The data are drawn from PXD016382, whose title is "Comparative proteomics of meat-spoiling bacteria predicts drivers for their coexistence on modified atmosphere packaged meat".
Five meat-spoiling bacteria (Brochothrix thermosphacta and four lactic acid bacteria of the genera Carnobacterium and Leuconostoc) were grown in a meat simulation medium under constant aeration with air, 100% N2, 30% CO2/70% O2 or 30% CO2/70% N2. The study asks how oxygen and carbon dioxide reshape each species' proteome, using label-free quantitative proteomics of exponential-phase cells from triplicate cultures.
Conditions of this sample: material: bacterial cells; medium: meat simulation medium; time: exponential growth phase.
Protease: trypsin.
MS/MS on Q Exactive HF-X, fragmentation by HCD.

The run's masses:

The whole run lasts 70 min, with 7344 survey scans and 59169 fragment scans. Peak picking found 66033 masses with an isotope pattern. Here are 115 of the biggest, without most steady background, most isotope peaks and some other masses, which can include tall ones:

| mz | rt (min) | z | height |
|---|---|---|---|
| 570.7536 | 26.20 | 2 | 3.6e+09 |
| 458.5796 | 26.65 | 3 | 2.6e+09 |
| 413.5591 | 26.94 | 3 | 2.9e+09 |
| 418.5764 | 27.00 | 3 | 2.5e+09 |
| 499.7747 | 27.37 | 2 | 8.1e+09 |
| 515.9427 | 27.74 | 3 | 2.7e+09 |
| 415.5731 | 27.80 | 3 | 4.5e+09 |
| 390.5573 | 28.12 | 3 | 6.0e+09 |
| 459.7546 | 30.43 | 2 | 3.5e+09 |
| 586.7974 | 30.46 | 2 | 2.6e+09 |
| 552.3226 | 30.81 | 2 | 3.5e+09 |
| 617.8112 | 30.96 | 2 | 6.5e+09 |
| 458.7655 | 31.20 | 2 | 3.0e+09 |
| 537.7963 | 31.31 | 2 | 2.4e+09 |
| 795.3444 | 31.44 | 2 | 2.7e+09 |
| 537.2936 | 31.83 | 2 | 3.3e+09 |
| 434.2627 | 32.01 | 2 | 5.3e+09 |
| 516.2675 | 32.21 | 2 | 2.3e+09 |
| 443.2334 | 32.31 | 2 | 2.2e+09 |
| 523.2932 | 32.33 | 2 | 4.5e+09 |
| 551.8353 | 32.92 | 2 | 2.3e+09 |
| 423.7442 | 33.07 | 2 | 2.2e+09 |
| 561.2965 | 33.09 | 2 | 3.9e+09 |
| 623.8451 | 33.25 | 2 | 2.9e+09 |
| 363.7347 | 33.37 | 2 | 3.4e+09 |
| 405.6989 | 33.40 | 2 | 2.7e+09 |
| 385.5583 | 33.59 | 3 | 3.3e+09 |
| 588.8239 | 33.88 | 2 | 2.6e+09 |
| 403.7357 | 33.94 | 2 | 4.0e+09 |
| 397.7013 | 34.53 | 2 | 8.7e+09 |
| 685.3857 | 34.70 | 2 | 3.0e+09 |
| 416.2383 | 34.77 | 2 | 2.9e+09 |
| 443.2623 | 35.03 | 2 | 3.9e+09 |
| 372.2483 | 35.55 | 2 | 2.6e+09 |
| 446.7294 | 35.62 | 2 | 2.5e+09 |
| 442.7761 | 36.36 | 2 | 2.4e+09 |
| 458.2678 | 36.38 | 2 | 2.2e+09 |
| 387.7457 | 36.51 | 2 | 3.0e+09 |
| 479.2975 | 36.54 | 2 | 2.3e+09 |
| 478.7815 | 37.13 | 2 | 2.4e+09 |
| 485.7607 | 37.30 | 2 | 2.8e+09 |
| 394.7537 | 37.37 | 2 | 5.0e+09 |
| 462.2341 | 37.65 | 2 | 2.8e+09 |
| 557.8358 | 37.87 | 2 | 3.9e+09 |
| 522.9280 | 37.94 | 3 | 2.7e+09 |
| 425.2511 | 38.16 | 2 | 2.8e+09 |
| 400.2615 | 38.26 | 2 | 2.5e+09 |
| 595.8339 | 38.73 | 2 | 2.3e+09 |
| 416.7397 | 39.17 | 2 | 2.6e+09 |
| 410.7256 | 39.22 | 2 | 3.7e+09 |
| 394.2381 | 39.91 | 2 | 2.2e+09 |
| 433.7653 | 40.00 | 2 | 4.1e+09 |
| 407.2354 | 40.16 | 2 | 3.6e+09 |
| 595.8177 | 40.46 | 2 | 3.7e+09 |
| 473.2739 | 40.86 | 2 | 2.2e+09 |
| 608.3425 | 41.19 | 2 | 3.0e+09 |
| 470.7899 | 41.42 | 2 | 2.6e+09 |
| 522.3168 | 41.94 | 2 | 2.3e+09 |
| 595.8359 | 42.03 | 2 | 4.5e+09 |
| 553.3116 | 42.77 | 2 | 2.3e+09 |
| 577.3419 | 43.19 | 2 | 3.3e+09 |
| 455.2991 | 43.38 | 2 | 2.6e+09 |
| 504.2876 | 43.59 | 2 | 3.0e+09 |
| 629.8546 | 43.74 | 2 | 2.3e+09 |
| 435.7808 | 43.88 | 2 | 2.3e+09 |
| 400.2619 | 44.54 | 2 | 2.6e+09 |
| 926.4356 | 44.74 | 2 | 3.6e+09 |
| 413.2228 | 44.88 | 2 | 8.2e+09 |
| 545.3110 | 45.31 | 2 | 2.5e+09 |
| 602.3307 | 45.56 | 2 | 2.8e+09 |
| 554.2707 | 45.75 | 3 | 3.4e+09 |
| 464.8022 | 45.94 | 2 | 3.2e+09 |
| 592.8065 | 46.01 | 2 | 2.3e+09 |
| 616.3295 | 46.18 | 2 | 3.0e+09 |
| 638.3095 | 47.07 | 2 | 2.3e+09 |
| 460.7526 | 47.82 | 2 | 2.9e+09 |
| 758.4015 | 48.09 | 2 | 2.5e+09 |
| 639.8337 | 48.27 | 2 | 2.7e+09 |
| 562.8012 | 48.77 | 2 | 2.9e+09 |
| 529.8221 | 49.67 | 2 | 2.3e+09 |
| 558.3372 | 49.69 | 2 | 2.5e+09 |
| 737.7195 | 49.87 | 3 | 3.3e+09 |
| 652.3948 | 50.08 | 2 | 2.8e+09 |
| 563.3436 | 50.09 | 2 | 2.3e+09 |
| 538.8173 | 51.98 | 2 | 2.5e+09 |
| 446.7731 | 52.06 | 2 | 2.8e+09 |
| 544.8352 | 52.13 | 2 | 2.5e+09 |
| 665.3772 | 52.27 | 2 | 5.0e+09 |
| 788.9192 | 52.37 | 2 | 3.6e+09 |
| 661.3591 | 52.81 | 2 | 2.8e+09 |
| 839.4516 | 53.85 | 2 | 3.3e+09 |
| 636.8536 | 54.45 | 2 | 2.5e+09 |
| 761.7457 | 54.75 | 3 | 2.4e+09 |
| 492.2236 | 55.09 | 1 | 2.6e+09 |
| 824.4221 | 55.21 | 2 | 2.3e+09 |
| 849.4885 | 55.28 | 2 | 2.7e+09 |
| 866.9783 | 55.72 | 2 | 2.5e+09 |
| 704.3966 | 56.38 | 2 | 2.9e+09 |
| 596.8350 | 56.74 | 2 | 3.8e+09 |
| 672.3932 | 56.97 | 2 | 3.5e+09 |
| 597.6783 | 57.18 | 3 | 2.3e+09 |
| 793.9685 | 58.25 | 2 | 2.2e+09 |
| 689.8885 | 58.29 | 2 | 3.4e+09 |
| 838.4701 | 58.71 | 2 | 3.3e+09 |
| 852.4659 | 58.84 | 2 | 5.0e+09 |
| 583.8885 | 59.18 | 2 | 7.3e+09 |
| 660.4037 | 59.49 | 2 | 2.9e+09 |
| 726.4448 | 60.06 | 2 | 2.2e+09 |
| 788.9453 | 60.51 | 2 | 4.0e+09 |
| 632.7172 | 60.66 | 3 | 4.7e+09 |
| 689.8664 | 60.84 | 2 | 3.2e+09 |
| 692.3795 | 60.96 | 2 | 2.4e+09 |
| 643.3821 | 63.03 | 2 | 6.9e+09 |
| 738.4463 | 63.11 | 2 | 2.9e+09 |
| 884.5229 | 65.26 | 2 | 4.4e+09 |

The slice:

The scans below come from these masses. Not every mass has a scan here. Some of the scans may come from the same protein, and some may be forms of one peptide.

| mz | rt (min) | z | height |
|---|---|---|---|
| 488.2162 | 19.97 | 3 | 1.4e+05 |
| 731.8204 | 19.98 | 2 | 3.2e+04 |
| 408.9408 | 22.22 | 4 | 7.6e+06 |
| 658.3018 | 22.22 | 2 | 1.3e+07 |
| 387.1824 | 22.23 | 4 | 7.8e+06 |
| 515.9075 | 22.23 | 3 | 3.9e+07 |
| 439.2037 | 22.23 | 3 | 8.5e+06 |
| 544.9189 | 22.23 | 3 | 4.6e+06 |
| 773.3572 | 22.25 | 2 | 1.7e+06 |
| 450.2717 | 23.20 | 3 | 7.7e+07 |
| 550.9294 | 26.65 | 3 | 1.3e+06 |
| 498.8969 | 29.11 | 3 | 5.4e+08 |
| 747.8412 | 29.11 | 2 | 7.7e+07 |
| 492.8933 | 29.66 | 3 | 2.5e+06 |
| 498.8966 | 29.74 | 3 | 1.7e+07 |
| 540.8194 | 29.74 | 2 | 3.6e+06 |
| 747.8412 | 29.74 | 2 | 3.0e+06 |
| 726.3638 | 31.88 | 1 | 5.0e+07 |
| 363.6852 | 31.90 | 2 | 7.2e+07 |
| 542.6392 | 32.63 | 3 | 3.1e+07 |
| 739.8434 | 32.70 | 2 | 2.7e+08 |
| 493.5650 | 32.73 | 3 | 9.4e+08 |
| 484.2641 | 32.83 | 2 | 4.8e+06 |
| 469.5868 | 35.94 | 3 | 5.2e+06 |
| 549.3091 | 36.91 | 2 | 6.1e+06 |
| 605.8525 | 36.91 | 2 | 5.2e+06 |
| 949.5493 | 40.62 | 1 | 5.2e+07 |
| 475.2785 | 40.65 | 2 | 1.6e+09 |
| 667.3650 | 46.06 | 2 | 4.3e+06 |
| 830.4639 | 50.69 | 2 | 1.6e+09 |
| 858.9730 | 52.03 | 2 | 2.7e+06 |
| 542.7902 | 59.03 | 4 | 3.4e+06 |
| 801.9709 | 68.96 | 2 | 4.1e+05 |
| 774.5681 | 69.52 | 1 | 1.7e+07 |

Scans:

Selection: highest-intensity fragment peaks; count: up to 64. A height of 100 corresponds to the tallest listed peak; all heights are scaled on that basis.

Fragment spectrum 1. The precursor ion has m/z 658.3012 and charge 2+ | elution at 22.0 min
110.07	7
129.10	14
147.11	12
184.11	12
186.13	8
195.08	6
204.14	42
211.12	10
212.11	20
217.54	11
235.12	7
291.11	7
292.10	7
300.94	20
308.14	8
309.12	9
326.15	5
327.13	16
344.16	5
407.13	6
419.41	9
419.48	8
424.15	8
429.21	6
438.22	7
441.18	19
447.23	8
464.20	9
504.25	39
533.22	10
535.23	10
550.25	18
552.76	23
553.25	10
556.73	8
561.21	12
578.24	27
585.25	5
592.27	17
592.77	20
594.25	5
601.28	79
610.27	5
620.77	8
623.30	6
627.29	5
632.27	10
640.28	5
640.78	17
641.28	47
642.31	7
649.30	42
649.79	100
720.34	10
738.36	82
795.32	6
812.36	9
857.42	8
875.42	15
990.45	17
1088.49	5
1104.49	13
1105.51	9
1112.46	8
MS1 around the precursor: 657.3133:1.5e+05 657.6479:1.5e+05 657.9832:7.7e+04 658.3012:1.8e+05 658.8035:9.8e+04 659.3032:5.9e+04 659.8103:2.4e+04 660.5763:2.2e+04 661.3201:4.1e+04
Plausible peptides:
1. NPNDHPHGGGEGK (99%)
Protein: Large ribosomal subunit protein uL2 (rplB, A0A1D2JV97)
Assignments:
ion	m/z
y1	147.11
y2	204.14
y5	447.23
y6	504.25
y8	738.36
y9	875.42
y9²⁺	438.22
y10	990.45
y11	1104.49
y11²⁺	552.76
y12²⁺	601.28
b2	212.11
b3	326.15
b4	441.18
b5	578.24
b7	812.36
b11	1112.46
b11²⁺	556.73
b12²⁺	585.25
y1-H2O	129.10
y2-H2O	186.13
y5-H2O	429.21
y7-H2O	623.30
y12-H2O²⁺	592.27
y12-NH3²⁺	592.77
b2-NH3	195.08
b3-H2O	308.14
b3-NH3	309.12
b4-NH3	424.15
b5-NH3	561.21
b7-NH3	795.32
a2	184.11
a5	550.25
precursor-H2O²⁺	649.30
precursor-NH3²⁺	649.79
int(HP)	235.12
int(PND)	327.13
int(PNDH)	464.20
int(PHGGGE)	535.23
imm. H	110.07

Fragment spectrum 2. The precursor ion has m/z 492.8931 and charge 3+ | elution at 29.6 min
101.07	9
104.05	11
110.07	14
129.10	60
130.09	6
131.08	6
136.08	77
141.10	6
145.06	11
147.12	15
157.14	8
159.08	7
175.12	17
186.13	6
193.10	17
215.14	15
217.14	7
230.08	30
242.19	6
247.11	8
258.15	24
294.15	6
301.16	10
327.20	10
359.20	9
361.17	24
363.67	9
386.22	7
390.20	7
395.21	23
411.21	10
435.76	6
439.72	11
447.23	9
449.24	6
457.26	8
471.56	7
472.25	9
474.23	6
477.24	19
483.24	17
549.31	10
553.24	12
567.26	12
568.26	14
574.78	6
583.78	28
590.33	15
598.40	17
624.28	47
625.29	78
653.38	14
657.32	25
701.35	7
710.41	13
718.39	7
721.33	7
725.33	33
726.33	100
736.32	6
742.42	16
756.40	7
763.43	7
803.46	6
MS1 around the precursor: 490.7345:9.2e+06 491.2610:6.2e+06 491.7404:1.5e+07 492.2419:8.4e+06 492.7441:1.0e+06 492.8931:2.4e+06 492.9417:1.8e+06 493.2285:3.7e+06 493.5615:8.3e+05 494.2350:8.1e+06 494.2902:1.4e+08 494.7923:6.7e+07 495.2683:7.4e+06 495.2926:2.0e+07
Plausible peptides:
1. YM[Oxidation]GTDHVENID[Dehydrated]GK (65%)
2. YM[Oxidation]GTDHVE[Dehydrated]NIDGK (5%)
Localization is not certain.
Protein: Chaperone protein DnaK (dnaK, A0A1D2KP24), if the peptide is right
Assignments, assuming the first:
ion	m/z
y1	147.12
y3	301.16
y7	756.40
y8²⁺	447.23
y11²⁺	583.78
y1-H2O	129.10
y1-NH3	130.09
y2-H2O	186.13
y11-H2O²⁺	574.78
b2-CH4SO	247.11
precursor-CH4SO³⁺	471.56
imm. M	104.05
imm. H	110.07
imm. Y	136.08

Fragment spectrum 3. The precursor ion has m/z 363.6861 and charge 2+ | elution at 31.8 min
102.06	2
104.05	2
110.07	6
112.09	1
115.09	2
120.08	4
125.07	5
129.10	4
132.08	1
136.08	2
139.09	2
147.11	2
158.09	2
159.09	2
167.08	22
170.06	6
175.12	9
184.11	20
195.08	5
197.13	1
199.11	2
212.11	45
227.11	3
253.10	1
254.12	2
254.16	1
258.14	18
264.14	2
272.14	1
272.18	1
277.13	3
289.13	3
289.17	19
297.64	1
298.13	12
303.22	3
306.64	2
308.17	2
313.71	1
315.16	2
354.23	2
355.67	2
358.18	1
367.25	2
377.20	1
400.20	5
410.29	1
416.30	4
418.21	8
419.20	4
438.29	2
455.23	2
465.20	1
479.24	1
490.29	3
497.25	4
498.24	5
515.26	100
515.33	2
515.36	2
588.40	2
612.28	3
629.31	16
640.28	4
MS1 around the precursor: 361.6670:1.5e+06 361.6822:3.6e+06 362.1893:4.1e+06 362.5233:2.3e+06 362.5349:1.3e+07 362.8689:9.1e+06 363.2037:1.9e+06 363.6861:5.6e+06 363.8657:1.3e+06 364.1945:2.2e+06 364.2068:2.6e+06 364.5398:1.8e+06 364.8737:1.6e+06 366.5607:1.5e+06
Plausible peptides:
1. PNPEGGR (99%)
Protein: Chaperone protein DnaK (dnaK, A0A1D2KP24)
Assignments:
ion	m/z
y1	175.12
y3	289.17
y4	418.21
y5	515.26
y5²⁺	258.14
y6	629.31
y6²⁺	315.16
b2	212.11
y1-NH3	158.09
y3-NH3	272.14
y4-H2O	400.20
y5-H2O	497.25
y5-NH3	498.24
y6-NH3	612.28
y6-NH3²⁺	306.64
b2-NH3	195.08
a2	184.11
int(PE-CO)	199.11
int(PE)	227.11
imm. E	102.06
imm. R-NH3	112.09

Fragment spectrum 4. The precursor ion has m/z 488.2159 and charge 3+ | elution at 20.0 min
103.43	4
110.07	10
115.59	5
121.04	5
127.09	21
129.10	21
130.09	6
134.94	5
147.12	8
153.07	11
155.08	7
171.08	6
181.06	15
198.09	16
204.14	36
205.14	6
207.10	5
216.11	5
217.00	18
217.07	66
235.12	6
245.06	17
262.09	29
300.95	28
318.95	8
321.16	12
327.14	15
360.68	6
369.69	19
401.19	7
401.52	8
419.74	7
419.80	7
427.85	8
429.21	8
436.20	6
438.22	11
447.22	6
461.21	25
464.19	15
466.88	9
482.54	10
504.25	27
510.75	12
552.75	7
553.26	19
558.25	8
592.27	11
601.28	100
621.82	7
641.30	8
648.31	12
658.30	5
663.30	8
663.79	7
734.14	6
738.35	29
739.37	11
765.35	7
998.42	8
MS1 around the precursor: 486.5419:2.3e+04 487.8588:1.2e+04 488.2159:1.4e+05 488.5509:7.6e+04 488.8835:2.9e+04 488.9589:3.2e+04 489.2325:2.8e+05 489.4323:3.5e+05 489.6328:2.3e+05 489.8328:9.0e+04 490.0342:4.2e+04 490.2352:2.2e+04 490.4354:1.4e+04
Compared with scan 1, this peptide measures about 147.04 Da heavier. Shared peaks include scan 1's y1, y2, y5, y6, y8, y9²⁺, y11²⁺ and y12²⁺.
Plausible peptides:
1. M[Oxidation]NPNDHPHGGGEGK (99%)
Protein: Large ribosomal subunit protein uL2 (rplB, A0A1D2JV97)
Assignments:
ion	m/z
y1	147.12
y2	204.14
y5	447.22
y6	504.25
y7	641.30
y7²⁺	321.16
y8	738.35
y8²⁺	369.69
y9²⁺	438.22
y11²⁺	552.75
y12²⁺	601.28
y12³⁺	401.19
y13²⁺	658.30
b2	262.09
y1-H2O	129.10
y1-NH3	130.09
y5-H2O	429.21
y8-H2O²⁺	360.68
y12-H2O²⁺	592.27
b2-CH4SO	198.09
b2-NH3	245.06
b9-H2O	998.42
precursor-CH4SO³⁺	466.88
precursor-NH3³⁺	482.54
int(HP)	235.12
int(PND)	327.14
int(PNDH)	464.19
imm. H	110.07
y12³⁺ iso1	401.52

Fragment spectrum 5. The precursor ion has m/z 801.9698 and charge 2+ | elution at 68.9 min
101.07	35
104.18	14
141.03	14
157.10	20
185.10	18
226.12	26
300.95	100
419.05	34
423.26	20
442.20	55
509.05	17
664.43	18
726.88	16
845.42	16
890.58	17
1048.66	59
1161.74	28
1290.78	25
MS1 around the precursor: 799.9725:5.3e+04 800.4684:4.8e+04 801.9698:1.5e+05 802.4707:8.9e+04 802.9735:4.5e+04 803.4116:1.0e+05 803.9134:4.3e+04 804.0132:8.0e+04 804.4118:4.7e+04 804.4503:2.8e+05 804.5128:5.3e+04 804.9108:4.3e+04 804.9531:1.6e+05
Plausible peptides:
1. SPQEISAIILQYLK (90%)
Protein: Chaperone protein DnaK (dnaK, A0A1D2KP24)
Assignments:
ion	m/z
y3	423.26
y7	890.58
y9	1048.66
y10	1161.74
y11	1290.78
b2	185.10
b4	442.20
a2	157.10
int(PQ)	226.12
imm. Q	101.07

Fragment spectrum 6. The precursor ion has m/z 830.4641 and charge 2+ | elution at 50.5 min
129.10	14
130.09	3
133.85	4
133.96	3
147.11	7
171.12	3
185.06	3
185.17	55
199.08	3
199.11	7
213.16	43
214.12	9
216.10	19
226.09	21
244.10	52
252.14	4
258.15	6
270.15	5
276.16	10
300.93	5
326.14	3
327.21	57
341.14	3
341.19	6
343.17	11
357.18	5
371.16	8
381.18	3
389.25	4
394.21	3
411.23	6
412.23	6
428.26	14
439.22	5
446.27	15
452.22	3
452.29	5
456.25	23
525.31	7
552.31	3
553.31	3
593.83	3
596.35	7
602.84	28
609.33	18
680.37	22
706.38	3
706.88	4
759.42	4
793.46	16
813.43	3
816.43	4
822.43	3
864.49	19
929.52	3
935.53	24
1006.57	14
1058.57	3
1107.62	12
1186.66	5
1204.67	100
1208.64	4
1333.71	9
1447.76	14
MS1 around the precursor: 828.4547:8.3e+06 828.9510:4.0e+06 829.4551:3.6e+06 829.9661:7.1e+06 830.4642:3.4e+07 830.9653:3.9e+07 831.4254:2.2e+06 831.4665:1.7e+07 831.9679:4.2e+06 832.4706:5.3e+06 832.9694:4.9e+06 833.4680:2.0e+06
Plausible peptides:
1. IVNEPTAAALAYGIEK (99%)
Protein: Chaperone protein DnaK (dnaK, A0A1D2KP24)
Assignments:
ion	m/z
y1	147.11
y2	276.16
y3	389.25
y4	446.27
y5	609.33
y6	680.37
y7	793.46
y8	864.49
y9	935.53
y10	1006.57
y11	1107.62
y12	1204.67
y12²⁺	602.84
y13	1333.71
y14	1447.76
b2	213.16
b3	327.21
b4	456.25
y1-H2O	129.10
y1-NH3	130.09
y2-H2O	258.15
y4-H2O	428.26
y12-H2O	1186.66
y12-H2O²⁺	593.83
b4-NH3	439.22
a2	185.17
int(GI)	171.12
int(PT)	199.11
int(VN)	214.12
int(NE-CO)	216.10
int(NE-H2O)	226.09
int(NE)	244.10
int(PTA-H2O)	252.14
int(PTA)	270.15
int(PTAA)	341.19
int(VNE)	343.17
int(PTAAA)	412.23
int(PTAAAL)	525.31

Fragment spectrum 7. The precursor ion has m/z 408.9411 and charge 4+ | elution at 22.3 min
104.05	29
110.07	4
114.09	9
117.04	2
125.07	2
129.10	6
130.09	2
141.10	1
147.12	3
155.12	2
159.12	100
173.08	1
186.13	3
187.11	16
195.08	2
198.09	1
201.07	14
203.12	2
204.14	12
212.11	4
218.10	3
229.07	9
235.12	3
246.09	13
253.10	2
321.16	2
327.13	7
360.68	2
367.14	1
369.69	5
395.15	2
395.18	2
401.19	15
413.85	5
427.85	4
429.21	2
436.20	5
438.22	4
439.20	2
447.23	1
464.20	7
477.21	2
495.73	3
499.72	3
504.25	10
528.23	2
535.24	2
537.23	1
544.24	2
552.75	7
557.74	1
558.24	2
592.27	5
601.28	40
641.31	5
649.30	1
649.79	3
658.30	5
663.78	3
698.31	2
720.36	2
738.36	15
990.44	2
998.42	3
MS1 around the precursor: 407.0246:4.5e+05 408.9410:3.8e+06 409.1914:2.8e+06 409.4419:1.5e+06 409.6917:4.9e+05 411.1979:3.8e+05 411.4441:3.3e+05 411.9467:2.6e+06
Compared with scan 1, the neutral mass is about 317.15 Da heavier. The two peak together, so the shorter may have broken off the longer in the ion source. Recurring here: scan 1's y1, y2, y5, y6, y8, y9²⁺, y11²⁺ and y12²⁺.
Plausible peptides:
1. SVMNPNDHPHGGGEGK (99%)
Protein: Large ribosomal subunit protein uL2 (rplB, A0A1D2JV97)
Assignments:
ion	m/z
y1	147.12
y2	204.14
y5	447.23
y6	504.25
y7	641.31
y7²⁺	321.16
y8	738.36
y8²⁺	369.69
y9²⁺	438.22
y10²⁺	495.73
y11²⁺	552.75
y12²⁺	601.28
y12³⁺	401.19
y13²⁺	658.30
y13³⁺	439.20
b2	187.11
b14³⁺	477.21
y1-H2O	129.10
y1-NH3	130.09
y2-H2O	186.13
y8-H2O	720.36
y8-H2O²⁺	360.68
y11-NH3²⁺	544.24
y12-H2O²⁺	592.27
y13-H2O²⁺	649.30
y13-NH3²⁺	649.79
a2	159.12
int(NP)	212.11
int(MN-CO)	218.10
int(HP)	235.12
int(MN)	246.09
int(DH)	253.10
int(PND)	327.13
int(NDH)	367.14
int(HPHG)	429.21
int(PNDH)	464.20
int(PHGGGE)	535.24
int(PNDHPH)	698.31
imm. M	104.05
imm. H	110.07

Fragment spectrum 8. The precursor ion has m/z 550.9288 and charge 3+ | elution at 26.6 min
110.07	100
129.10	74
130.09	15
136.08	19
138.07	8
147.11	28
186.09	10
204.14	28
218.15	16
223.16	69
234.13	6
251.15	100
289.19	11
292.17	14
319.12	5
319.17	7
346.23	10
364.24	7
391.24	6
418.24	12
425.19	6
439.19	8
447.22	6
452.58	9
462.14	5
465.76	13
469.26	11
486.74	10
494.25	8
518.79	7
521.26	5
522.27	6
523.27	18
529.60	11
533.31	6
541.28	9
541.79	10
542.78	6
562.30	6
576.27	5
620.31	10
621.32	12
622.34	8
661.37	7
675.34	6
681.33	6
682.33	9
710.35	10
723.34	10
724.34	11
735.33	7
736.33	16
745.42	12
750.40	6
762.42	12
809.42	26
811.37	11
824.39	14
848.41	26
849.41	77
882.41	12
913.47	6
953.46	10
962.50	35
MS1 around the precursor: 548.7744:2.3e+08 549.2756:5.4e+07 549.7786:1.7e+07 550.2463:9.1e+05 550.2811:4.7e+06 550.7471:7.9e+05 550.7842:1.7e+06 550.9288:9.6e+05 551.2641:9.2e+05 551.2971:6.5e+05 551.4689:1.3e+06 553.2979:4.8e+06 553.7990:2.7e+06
Plausible peptides:
1. RYM[Oxidation]GTDHVENIDGK (90%)
Protein: Chaperone protein DnaK (dnaK, A0A1D2KP24)
Assignments:
ion	m/z
y1	147.11
y2	204.14
y3	319.17
y6	675.34
b7²⁺	439.19
y1-H2O	129.10
y1-NH3	130.09
precursor-CH4SO³⁺	529.60
imm. H	110.07
imm. Y	136.08
Looks chimeric with: HLIDSDEAAK (2+), giving y2 218.15, b2 251.15, y3 289.19, b3 364.24, y4 418.24, b6 681.33, y7 735.33, y8 848.41

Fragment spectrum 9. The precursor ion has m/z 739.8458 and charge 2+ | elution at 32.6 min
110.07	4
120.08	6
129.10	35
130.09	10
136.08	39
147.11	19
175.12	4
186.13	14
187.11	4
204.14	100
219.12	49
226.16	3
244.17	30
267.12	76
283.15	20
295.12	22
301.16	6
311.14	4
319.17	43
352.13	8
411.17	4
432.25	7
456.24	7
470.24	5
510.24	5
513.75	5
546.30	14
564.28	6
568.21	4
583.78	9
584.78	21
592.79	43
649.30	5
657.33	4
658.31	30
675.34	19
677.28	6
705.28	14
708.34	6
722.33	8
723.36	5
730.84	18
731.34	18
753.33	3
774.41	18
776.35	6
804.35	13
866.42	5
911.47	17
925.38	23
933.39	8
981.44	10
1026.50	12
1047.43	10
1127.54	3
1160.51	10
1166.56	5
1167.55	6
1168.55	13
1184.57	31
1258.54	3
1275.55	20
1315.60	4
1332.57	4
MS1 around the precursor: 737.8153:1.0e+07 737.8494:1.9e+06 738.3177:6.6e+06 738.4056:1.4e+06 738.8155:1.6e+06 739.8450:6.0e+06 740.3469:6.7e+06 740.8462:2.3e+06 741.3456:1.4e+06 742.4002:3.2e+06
Relative to scan 8, this peptide measures about 172.09 Da lighter. The peaks in common include that scan's y1, y2, y3 and y6.
Plausible peptides:
1. YMGTDHVENIDGK (99%)
Protein: Chaperone protein DnaK (dnaK, A0A1D2KP24)
Assignments:
ion	m/z
y1	147.11
y2	204.14
y3	319.17
y4	432.25
y5	546.30
y6	675.34
y7	774.41
y8	911.47
y8²⁺	456.24
y9	1026.50
y9²⁺	513.75
y10	1127.54
y10²⁺	564.28
y11	1184.57
y11²⁺	592.79
y12	1315.60
y12²⁺	658.31
b2	295.12
b3	352.13
b5	568.21
b6	705.28
b7	804.35
b8	933.39
b9	1047.43
b10	1160.51
b11	1275.55
b12	1332.57
y1-H2O	129.10
y1-NH3	130.09
y2-H2O	186.13
y2-NH3	187.11
y3-H2O	301.16
y6-H2O	657.33
y11-H2O	1166.56
y11-NH3	1167.55
y11-H2O²⁺	583.78
y12-H2O²⁺	649.30
a2	267.12
a6	677.28
a7	776.35
precursor-H2O²⁺	730.84
int(GTDH)	411.17
imm. H	110.07
imm. Y	136.08
precursor-H2O²⁺ iso1	731.34

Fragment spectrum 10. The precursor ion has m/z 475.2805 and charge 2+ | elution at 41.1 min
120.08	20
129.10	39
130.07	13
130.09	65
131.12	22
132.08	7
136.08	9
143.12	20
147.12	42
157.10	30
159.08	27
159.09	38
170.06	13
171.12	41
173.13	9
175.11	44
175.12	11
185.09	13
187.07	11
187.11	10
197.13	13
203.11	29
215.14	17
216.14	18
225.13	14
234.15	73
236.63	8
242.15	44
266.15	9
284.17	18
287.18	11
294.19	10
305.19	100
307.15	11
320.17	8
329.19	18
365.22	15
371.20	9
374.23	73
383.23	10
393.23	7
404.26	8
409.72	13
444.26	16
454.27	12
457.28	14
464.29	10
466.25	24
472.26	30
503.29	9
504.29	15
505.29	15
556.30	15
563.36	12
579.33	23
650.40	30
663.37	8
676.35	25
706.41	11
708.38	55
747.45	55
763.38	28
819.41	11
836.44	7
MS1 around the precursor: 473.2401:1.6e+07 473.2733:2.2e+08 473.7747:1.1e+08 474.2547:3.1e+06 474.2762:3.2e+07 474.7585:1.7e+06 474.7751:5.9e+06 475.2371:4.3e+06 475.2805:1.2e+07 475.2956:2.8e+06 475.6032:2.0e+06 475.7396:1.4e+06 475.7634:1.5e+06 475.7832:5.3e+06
Plausible peptides:
1. TTPSVVAFK (99%)
Protein: Chaperone protein DnaK (dnaK, A0A1D2KP24)
Assignments:
ion	m/z
y1	147.12
y2	294.19
y3	365.22
y4	464.29
y5	563.36
y6	650.40
y7	747.45
y7²⁺	374.23
b2	203.11
y1-H2O	129.10
y1-NH3	130.09
b2-H2O	185.09
a2	175.11
int(PSV-H2O)	266.15
int(PSV)	284.17
int(PSVV)	383.23
int(PSVVA)	454.27
imm. F	120.08

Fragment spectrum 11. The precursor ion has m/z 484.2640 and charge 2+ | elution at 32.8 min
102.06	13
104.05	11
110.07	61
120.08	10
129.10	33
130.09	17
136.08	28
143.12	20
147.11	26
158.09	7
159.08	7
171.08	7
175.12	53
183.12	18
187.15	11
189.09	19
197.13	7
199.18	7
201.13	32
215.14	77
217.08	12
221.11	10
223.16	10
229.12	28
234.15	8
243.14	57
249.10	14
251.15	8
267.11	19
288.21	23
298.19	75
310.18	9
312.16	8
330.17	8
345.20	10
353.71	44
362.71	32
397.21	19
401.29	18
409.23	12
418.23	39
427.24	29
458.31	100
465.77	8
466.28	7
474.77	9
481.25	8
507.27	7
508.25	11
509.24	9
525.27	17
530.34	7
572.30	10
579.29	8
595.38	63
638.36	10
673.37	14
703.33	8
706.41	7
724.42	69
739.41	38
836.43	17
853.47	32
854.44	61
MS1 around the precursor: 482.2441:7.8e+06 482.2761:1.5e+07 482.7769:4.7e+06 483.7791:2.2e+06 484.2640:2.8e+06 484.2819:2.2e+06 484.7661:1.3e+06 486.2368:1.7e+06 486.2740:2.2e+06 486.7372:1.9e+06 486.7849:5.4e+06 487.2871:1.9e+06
Plausible peptides:
1. IDTIQSYK (99%)
Protein: Thymidylate synthase (BTBSAS_50075, A0A1D2LPA5)
Assignments:
ion	m/z
y1	147.11
y2	310.18
y3	397.21
y4	525.27
y5	638.36
y6	739.41
y7	854.44
b2	229.12
b3	330.17
y1-H2O	129.10
y1-NH3	130.09
y4-H2O	507.27
y4-NH3	508.25
y7-H2O	836.43
b3-H2O	312.16
a2	201.13
imm. Y	136.08
Looks chimeric with: LEEHGLLR (2+), giving y1 175.12, b2 243.14, y2 288.21, y3 401.29, y4 458.31, b4 509.24, y5 595.38, y6 724.42, y7 853.47

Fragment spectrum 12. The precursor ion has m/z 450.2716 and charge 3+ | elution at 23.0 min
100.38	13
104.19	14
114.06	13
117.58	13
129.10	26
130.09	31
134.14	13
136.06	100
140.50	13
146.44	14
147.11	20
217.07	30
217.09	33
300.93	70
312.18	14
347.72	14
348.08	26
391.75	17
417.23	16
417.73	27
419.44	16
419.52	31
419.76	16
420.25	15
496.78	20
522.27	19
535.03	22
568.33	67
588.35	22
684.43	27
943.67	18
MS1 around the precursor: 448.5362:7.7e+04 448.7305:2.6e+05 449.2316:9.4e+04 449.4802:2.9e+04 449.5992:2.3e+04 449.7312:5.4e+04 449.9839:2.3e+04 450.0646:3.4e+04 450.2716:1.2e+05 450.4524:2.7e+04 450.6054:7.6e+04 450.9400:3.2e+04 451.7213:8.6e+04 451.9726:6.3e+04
Plausible peptides: unidentified

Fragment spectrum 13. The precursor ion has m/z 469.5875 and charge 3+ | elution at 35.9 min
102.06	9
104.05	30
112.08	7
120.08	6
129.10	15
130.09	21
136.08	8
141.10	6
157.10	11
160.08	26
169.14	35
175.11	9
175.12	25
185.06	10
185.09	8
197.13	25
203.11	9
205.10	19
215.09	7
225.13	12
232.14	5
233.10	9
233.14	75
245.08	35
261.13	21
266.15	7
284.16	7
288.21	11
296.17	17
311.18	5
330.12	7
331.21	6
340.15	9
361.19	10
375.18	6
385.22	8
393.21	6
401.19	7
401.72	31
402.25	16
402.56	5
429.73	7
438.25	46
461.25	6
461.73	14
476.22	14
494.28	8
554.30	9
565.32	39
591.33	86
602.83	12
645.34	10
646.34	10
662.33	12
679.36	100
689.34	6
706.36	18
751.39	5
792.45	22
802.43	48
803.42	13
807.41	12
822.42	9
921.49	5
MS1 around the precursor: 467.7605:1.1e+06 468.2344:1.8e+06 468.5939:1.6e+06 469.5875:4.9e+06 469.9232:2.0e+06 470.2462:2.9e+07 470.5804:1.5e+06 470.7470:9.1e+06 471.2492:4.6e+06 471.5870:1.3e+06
Compared with scan 10, the neutral mass is about 457.19 Da heavier. Shared peaks include scan 10's b2. Shifted by that mass, divided by the ion's charge: scan 10's y2 to 751.39 (y6 here), y3 to 822.42 (y7 here), y4 to 921.49 (y8 here), y7²⁺ to 602.83 (y11²⁺ here).
Plausible peptides:
1. TTPSVVAFKDGER (90%)
Protein: Chaperone protein DnaK (dnaK, A0A1D2KP24)
Assignments:
ion	m/z
y1	175.12
y3	361.19
y4	476.22
y6	751.39
y7	822.42
y8	921.49
y8²⁺	461.25
y10²⁺	554.30
y11²⁺	602.83
b2	203.11
b2-H2O	185.09
a2	175.11
imm. E	102.06
imm. F	120.08
Looks chimeric with: M[Oxidation]LNYNIR (2+), giving b2 261.13, y2 288.21, b3 375.18, y3 402.25, y4 565.32, y5 679.36, y6 792.45

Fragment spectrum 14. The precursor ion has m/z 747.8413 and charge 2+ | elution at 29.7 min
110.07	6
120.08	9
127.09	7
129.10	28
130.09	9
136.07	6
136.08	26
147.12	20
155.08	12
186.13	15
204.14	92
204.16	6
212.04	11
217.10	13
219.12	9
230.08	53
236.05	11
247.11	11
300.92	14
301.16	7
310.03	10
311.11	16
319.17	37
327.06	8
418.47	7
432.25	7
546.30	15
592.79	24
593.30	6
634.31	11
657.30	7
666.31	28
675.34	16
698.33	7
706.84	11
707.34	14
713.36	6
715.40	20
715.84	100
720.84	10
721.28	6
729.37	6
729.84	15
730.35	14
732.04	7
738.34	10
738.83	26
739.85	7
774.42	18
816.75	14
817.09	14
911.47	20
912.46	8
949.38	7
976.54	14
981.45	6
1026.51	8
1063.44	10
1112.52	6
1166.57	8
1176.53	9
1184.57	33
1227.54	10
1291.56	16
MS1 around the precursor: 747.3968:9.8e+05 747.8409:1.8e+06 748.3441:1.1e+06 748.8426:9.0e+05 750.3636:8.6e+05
Against scan 9, this peptide measures about 15.99 Da heavier. The peaks in common include that scan's y4, y5, y6, y7, y8, y9, y11 and y11²⁺. Moved by the same mass: that scan's b2 to 311.11, b6 to 721.28, b8 to 949.38, b9 to 1063.44, b10 to 1176.53.
Plausible peptides:
1. YM[Oxidation]GTDHVENIDGK (99%)
Protein: Chaperone protein DnaK (dnaK, A0A1D2KP24)
Assignments:
ion	m/z
y1	147.12
y2	204.14
y3	319.17
y4	432.25
y5	546.30
y6	675.34
y7	774.42
y8	911.47
y9	1026.51
y11	1184.57
y11²⁺	592.79
y12²⁺	666.31
b2	311.11
b6	721.28
b8	949.38
b9	1063.44
b10	1176.53
b11	1291.56
y1-H2O	129.10
y1-NH3	130.09
y2-H2O	186.13
y3-H2O	301.16
y11-H2O	1166.57
y12-CH4SO²⁺	634.31
y12-H2O²⁺	657.30
b2-CH4SO	247.11
b10-CH4SO	1112.52
b11-CH4SO	1227.54
precursor-CH4SO²⁺	715.84
precursor-H2O²⁺	738.83
imm. H	110.07
imm. Y	136.08

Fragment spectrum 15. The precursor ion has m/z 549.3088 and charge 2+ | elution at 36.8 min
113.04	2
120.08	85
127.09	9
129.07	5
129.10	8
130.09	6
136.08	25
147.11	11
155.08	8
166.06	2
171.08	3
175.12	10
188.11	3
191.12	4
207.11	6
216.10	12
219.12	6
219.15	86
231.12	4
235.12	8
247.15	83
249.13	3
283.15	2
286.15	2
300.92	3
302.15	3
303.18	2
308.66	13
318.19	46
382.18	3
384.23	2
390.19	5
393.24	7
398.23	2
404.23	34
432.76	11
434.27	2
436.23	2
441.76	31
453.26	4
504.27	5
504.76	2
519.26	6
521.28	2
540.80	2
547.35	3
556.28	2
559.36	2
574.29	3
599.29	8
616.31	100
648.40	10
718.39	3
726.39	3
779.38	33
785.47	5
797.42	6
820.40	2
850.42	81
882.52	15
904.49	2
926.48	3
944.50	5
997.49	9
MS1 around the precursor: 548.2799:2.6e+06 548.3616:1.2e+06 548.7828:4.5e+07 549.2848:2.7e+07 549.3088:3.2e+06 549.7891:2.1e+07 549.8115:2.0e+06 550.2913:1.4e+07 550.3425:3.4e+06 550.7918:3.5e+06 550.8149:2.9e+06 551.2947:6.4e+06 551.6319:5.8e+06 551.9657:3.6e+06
Plausible peptides:
1. TNPHTISSIK (90%)
Protein: Chaperone protein DnaK (dnaK, A0A1D2KP24)
Assignments:
ion	m/z
y1	147.11
y4	434.27
y5	547.35
y6	648.40
y7	785.47
y7²⁺	393.24
y8	882.52
y8²⁺	441.76
b2	216.10
y1-H2O	129.10
y1-NH3	130.09
y7-H2O²⁺	384.23
y8-H2O²⁺	432.76
b8-H2O	820.40
a2	188.11
precursor-NH3²⁺	540.80

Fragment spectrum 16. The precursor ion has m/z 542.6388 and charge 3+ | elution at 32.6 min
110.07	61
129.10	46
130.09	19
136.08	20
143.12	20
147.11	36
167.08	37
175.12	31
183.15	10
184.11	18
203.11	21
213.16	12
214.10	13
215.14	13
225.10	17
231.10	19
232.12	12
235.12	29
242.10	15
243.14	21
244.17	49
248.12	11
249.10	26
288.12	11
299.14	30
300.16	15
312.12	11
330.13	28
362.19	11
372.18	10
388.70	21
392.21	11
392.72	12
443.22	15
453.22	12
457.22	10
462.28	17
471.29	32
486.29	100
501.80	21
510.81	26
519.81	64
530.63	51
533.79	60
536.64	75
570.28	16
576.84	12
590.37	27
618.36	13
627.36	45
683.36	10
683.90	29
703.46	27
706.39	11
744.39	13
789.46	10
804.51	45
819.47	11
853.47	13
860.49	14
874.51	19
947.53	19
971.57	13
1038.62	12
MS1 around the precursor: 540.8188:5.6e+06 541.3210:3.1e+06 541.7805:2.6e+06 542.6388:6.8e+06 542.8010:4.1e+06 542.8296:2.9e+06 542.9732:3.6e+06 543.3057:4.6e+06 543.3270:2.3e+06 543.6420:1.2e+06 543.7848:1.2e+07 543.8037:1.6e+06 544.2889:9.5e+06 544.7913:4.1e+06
Plausible peptides:
1. QMITNPHTISSIKR (99%)
Protein: Chaperone protein DnaK (dnaK, A0A1D2KP24)
Assignments:
ion	m/z
y1	175.12
y5	590.37
y6	703.46
y7	804.51
y8²⁺	471.29
y9	1038.62
y9²⁺	519.81
y10²⁺	576.84
y11²⁺	627.36
y12²⁺	683.90
y8-H2O²⁺	462.28
y9-H2O²⁺	510.81
y11-H2O²⁺	618.36
b2-H2O	242.10
b4-NH3	457.22
b5-H2O	570.28
b8-H2O²⁺	453.22
a2	232.12
precursor-H2O³⁺	536.64
imm. H	110.07

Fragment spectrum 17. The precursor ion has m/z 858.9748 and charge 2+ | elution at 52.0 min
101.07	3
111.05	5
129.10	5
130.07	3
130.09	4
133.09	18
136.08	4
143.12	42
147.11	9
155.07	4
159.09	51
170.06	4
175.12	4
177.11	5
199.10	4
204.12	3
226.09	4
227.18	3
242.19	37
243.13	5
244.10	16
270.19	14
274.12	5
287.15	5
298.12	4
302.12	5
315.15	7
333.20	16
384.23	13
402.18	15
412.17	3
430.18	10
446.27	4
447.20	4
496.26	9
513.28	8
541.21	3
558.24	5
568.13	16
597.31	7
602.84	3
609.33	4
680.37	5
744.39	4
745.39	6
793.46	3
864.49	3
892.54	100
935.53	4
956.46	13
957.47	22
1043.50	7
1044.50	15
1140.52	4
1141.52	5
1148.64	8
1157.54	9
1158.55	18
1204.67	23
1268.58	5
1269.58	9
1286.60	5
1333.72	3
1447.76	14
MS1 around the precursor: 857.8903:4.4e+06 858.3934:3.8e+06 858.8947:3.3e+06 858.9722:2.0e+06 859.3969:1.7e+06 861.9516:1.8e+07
Against scan 6, the neutral mass is about 57.02 Da heavier. The peaks in common include that scan's y6, y7, y8, y9, y12, y12²⁺, y13 and y14. Moved by the same mass: scan 6's b2 to 270.19, b3 to 384.23, b4 to 513.28.
Plausible peptides:
1. [Carbamidomethyl]-IVNEPTAAALAYGIEK (70%)
Protein: Chaperone protein DnaK (dnaK, A0A1D2KP24), if the peptide is right
Assignments:
ion	m/z
y1	147.11
y4	446.27
y5	609.33
y6	680.37
y7	793.46
y8	864.49
y9	935.53
y12	1204.67
y12²⁺	602.84
y13	1333.72
y14	1447.76
b2	270.19
b3	384.23
b4	513.28
y1-H2O	129.10
y1-NH3	130.09
a1	143.12
a2	242.19
imm. Y	136.08

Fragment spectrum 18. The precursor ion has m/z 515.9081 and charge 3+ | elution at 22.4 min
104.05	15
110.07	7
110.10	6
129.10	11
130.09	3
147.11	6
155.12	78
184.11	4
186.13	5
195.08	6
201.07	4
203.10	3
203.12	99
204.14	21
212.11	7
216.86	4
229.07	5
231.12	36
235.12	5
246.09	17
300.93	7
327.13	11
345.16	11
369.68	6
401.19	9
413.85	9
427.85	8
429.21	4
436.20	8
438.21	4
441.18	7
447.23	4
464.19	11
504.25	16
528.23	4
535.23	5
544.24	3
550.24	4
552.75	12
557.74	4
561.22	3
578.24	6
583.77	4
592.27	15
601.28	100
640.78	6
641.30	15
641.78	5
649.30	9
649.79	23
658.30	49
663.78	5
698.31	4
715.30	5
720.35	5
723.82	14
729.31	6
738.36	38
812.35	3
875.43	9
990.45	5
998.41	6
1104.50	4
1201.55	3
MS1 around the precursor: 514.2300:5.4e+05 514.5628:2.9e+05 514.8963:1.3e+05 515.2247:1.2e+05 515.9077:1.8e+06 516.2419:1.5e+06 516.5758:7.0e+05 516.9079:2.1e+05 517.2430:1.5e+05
Compared with scan 7, the neutral mass is about 87.03 Da lighter. The two peak together, so the shorter may have broken off the longer in the ion source. Recurring here: scan 7's y6, y8, y8²⁺, y9²⁺, y11²⁺, y12²⁺, y12³⁺ and y13²⁺.
Plausible peptides:
1. VMNPNDHPHGGGEGK (99%)
Protein: Large ribosomal subunit protein uL2 (rplB, A0A1D2JV97)
Assignments:
ion	m/z
y1	147.11
y2	204.14
y5	447.23
y6	504.25
y8	738.36
y8²⁺	369.68
y9	875.43
y9²⁺	438.21
y10	990.45
y11	1104.50
y11²⁺	552.75
y12	1201.55
y12²⁺	601.28
y12³⁺	401.19
y13²⁺	658.30
y14²⁺	723.82
b2	231.12
b3	345.16
b10²⁺	550.24
y1-H2O	129.10
y1-NH3	130.09
y2-H2O	186.13
y5-H2O	429.21
y8-H2O	720.35
y11-NH3²⁺	544.24
y12-H2O²⁺	592.27
y13-H2O²⁺	649.30
y13-NH3²⁺	649.79
y14-NH3²⁺	715.30
a2	203.12
int(NP-CO)	184.11
int(NP)	212.11
int(HP)	235.12
int(MN)	246.09
int(PND)	327.13
int(NPND)	441.18
int(PNDH)	464.19
int(PHGGGE)	535.23
int(PNDHPH)	698.31
imm. M	104.05
imm. H	110.07

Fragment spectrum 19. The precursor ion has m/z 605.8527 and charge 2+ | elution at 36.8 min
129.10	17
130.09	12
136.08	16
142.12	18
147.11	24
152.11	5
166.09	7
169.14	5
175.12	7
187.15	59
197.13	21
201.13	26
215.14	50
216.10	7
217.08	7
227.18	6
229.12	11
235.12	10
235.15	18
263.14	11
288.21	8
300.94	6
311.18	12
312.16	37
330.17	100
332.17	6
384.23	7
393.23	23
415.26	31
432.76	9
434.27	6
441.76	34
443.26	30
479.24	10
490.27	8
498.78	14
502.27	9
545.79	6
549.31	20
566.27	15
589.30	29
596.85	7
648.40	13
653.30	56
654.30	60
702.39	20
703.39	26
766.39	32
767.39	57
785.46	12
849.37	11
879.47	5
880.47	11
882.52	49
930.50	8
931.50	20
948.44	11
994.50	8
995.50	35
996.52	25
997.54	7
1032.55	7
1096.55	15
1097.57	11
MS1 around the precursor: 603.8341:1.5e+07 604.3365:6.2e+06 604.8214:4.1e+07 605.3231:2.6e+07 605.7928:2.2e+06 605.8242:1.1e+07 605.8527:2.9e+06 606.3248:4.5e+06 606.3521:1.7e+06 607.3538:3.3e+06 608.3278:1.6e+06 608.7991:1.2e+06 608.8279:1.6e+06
Compared with scan 15, this peptide measures about 113.09 Da heavier. The two peak together, so the shorter may have broken off the longer in the ion source. Recurring here: that scan's y1, y4, y6, y7, y7²⁺, y8 and y8²⁺.
Plausible peptides:
1. ITNPHTISSIK (99%)
Protein: Chaperone protein DnaK (dnaK, A0A1D2KP24)
Assignments:
ion	m/z
y1	147.11
y4	434.27
y6	648.40
y7	785.46
y7²⁺	393.23
y8	882.52
y8²⁺	441.76
y9²⁺	498.78
y10²⁺	549.31
b2	215.14
y1-H2O	129.10
y1-NH3	130.09
y7-H2O²⁺	384.23
y8-H2O²⁺	432.76
y9-NH3²⁺	490.27
b2-H2O	197.13
b3-H2O	311.18
b3-NH3	312.16
a2	187.15
precursor-H2O²⁺	596.85

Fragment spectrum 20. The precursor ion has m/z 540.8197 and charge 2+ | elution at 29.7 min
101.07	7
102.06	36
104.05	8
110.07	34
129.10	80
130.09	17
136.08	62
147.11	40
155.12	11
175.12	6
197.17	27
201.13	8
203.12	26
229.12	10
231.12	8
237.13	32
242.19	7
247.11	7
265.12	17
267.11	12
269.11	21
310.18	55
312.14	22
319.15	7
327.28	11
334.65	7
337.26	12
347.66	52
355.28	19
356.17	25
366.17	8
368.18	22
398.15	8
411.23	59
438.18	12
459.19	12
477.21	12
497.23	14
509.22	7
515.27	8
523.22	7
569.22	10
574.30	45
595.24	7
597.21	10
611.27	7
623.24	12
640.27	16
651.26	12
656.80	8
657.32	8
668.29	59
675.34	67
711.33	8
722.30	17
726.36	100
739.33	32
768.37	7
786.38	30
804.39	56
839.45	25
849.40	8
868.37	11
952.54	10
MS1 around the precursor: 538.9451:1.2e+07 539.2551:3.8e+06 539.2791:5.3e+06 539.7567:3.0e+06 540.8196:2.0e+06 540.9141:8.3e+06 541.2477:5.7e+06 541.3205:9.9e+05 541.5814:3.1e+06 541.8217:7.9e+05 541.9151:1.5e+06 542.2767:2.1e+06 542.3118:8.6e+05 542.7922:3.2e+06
Plausible peptides:
1. KIIPNPEGGR (65%)
Protein: Chaperone protein DnaK (dnaK, A0A1D2KP24), if the peptide is right
Assignments:
ion	m/z
y1	175.12
y5	515.27
y7	726.36
y8	839.45
y9	952.54
b2	242.19
b3	355.28
b3-H2O	337.26
a3	327.28
imm. E	102.06

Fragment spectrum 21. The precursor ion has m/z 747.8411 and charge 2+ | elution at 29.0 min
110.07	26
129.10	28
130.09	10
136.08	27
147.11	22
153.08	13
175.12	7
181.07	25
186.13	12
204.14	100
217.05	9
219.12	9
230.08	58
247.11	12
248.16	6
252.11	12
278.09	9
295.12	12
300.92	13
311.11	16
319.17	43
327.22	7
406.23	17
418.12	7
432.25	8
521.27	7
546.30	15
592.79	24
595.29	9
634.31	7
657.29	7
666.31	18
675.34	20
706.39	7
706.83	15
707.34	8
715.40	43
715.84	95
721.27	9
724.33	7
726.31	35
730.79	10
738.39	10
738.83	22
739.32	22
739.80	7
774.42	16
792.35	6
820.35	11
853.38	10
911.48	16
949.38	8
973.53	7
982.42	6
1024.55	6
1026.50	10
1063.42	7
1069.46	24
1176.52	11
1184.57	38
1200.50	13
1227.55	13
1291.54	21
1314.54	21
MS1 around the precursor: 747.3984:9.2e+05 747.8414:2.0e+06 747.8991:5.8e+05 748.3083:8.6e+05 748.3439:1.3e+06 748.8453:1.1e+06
Same precursor as scan 14. The peaks in common include that scan's y5, y6, y7, y8, y9, y11, y11²⁺ and y12²⁺.
Plausible peptides:
1. YM[Oxidation]GTDHVENIDGK (99%)
Protein: Chaperone protein DnaK (dnaK, A0A1D2KP24)
Assignments:
ion	m/z
y1	147.11
y2	204.14
y3	319.17
y4	432.25
y5	546.30
y6	675.34
y7	774.42
y8	911.48
y9	1026.50
y11	1184.57
y11²⁺	592.79
y12²⁺	666.31
b2	311.11
b6	721.27
b7	820.35
b8	949.38
b9	1063.42
b10	1176.52
b11	1291.54
y1-H2O	129.10
y1-NH3	130.09
y2-H2O	186.13
y12-CH4SO²⁺	634.31
b2-CH4SO	247.11
b11-CH4SO	1227.55
a7	792.35
precursor-CH4SO²⁺	715.84
precursor-H2O²⁺	738.83
imm. H	110.07
imm. Y	136.08

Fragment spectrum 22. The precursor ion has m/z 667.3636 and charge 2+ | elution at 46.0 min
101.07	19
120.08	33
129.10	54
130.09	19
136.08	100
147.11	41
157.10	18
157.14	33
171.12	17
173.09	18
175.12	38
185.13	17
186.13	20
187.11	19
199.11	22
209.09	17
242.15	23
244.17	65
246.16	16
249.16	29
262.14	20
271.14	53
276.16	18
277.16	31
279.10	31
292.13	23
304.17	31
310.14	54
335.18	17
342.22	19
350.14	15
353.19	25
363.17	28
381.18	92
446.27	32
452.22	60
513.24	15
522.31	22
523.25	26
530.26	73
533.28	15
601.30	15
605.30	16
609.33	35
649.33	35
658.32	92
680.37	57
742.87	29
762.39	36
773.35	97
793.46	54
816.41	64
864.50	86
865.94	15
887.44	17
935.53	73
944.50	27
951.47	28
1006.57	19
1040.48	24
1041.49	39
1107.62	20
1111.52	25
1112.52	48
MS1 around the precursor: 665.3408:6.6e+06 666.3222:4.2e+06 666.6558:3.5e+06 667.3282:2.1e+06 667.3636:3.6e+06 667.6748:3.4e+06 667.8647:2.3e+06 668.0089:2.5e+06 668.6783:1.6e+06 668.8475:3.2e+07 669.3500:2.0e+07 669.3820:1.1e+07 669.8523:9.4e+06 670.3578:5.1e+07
Compared with scan 6, this peptide measures about 326.20 Da lighter. Shared peaks include that scan's y4, y5, y6, y7, y8, y9, y10 and y11.
Plausible peptides:
1. EPTAAALAYGIEK (99%)
Protein: Chaperone protein DnaK (dnaK, A0A1D2KP24)
Assignments:
ion	m/z
y1	147.11
y2	276.16
y4	446.27
y5	609.33
y6	680.37
y7	793.46
y8	864.50
y9	935.53
y10	1006.57
y11	1107.62
y1-H2O	129.10
y1-NH3	130.09
b2-H2O	209.09
b3-H2O	310.14
b4-H2O	381.18
b5-H2O	452.22
a2	199.11
int(AYG)	292.13
imm. Y	136.08

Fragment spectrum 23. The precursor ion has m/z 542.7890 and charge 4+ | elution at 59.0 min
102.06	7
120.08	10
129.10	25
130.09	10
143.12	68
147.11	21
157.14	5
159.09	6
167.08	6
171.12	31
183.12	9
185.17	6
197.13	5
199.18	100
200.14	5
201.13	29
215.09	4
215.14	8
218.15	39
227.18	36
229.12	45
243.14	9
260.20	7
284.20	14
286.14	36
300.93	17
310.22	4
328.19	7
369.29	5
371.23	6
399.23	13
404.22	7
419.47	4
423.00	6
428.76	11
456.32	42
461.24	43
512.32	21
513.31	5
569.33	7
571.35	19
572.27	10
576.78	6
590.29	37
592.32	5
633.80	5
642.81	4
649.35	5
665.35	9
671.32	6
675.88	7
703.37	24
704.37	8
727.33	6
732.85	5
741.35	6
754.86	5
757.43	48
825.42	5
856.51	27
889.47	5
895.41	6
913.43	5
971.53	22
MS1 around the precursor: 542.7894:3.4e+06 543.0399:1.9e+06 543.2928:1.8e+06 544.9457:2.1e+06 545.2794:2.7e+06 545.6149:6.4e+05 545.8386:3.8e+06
Plausible peptides: unidentified

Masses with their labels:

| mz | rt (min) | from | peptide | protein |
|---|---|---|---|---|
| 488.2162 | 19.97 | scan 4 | M[Oxidation]NPNDHPHGGGEGK | rplB |
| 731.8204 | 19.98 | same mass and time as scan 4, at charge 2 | M[Oxidation]NPNDHPHGGGEGK | rplB |
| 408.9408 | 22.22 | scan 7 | SVMNPNDHPHGGGEGK | rplB |
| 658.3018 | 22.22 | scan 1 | NPNDHPHGGGEGK | rplB |
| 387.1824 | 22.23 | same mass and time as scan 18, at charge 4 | VMNPNDHPHGGGEGK | rplB |
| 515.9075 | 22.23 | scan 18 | VMNPNDHPHGGGEGK | rplB |
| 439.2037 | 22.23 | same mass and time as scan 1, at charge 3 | NPNDHPHGGGEGK | rplB |
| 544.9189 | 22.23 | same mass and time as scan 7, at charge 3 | SVMNPNDHPHGGGEGK | rplB |
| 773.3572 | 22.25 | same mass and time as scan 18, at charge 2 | VMNPNDHPHGGGEGK | rplB |
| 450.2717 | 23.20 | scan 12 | no label | - |
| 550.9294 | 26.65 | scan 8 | RYM[Oxidation]GTDHVENIDGK | dnaK |
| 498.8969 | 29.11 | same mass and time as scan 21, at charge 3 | YM[Oxidation]GTDHVENIDGK | dnaK |
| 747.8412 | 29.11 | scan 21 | YM[Oxidation]GTDHVENIDGK | dnaK |
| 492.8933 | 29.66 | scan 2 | YM[Oxidation]GTDHVENID[Dehydrated]GK (uncertain) | dnaK, if the peptide is right |
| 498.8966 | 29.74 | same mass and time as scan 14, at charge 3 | YM[Oxidation]GTDHVENIDGK | dnaK |
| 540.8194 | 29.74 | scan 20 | KIIPNPEGGR (uncertain) | dnaK, if the peptide is right |
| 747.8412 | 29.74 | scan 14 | YM[Oxidation]GTDHVENIDGK | dnaK |
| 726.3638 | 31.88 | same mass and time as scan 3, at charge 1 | PNPEGGR | dnaK |
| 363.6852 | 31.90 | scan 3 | PNPEGGR | dnaK |
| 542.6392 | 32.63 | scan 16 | QMITNPHTISSIKR | dnaK |
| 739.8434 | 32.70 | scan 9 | YMGTDHVENIDGK | dnaK |
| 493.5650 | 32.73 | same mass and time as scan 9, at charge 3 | YMGTDHVENIDGK | dnaK |
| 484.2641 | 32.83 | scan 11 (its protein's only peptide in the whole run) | IDTIQSYK | Thymidylate synthase (A0A1D2LPA5) (rests on one peptide) |
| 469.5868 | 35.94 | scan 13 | TTPSVVAFKDGER | dnaK |
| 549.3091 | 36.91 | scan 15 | TNPHTISSIK | dnaK |
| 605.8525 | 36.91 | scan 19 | ITNPHTISSIK | dnaK |
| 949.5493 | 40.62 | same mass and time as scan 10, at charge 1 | TTPSVVAFK | dnaK |
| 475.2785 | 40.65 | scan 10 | TTPSVVAFK | dnaK |
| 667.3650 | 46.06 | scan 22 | EPTAAALAYGIEK | dnaK |
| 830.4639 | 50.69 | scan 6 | IVNEPTAAALAYGIEK | dnaK |
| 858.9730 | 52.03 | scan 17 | [Carbamidomethyl]-IVNEPTAAALAYGIEK (uncertain) | dnaK, if the peptide is right |
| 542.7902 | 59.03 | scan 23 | no label | - |
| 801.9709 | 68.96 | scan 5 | SPQEISAIILQYLK | dnaK |
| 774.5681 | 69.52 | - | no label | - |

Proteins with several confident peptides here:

- Scans 1, 4, 7 and 18: 4 peptides of Large ribosomal subunit protein uL2 (rplB, A0A1D2JV97). These scans cover residues 224-239 of its 277 residues.
- Scans 3, 5, 6, 8, 9, 10, 13, 14, 15, 16, 19, 21 and 22: 11 peptides of Chaperone protein DnaK (dnaK, A0A1D2KP24). These scans cover residues 28-47, 56-82, 85-98 and 142-157 of its 612 residues. Scans 2, 17 and 20 may belong here too.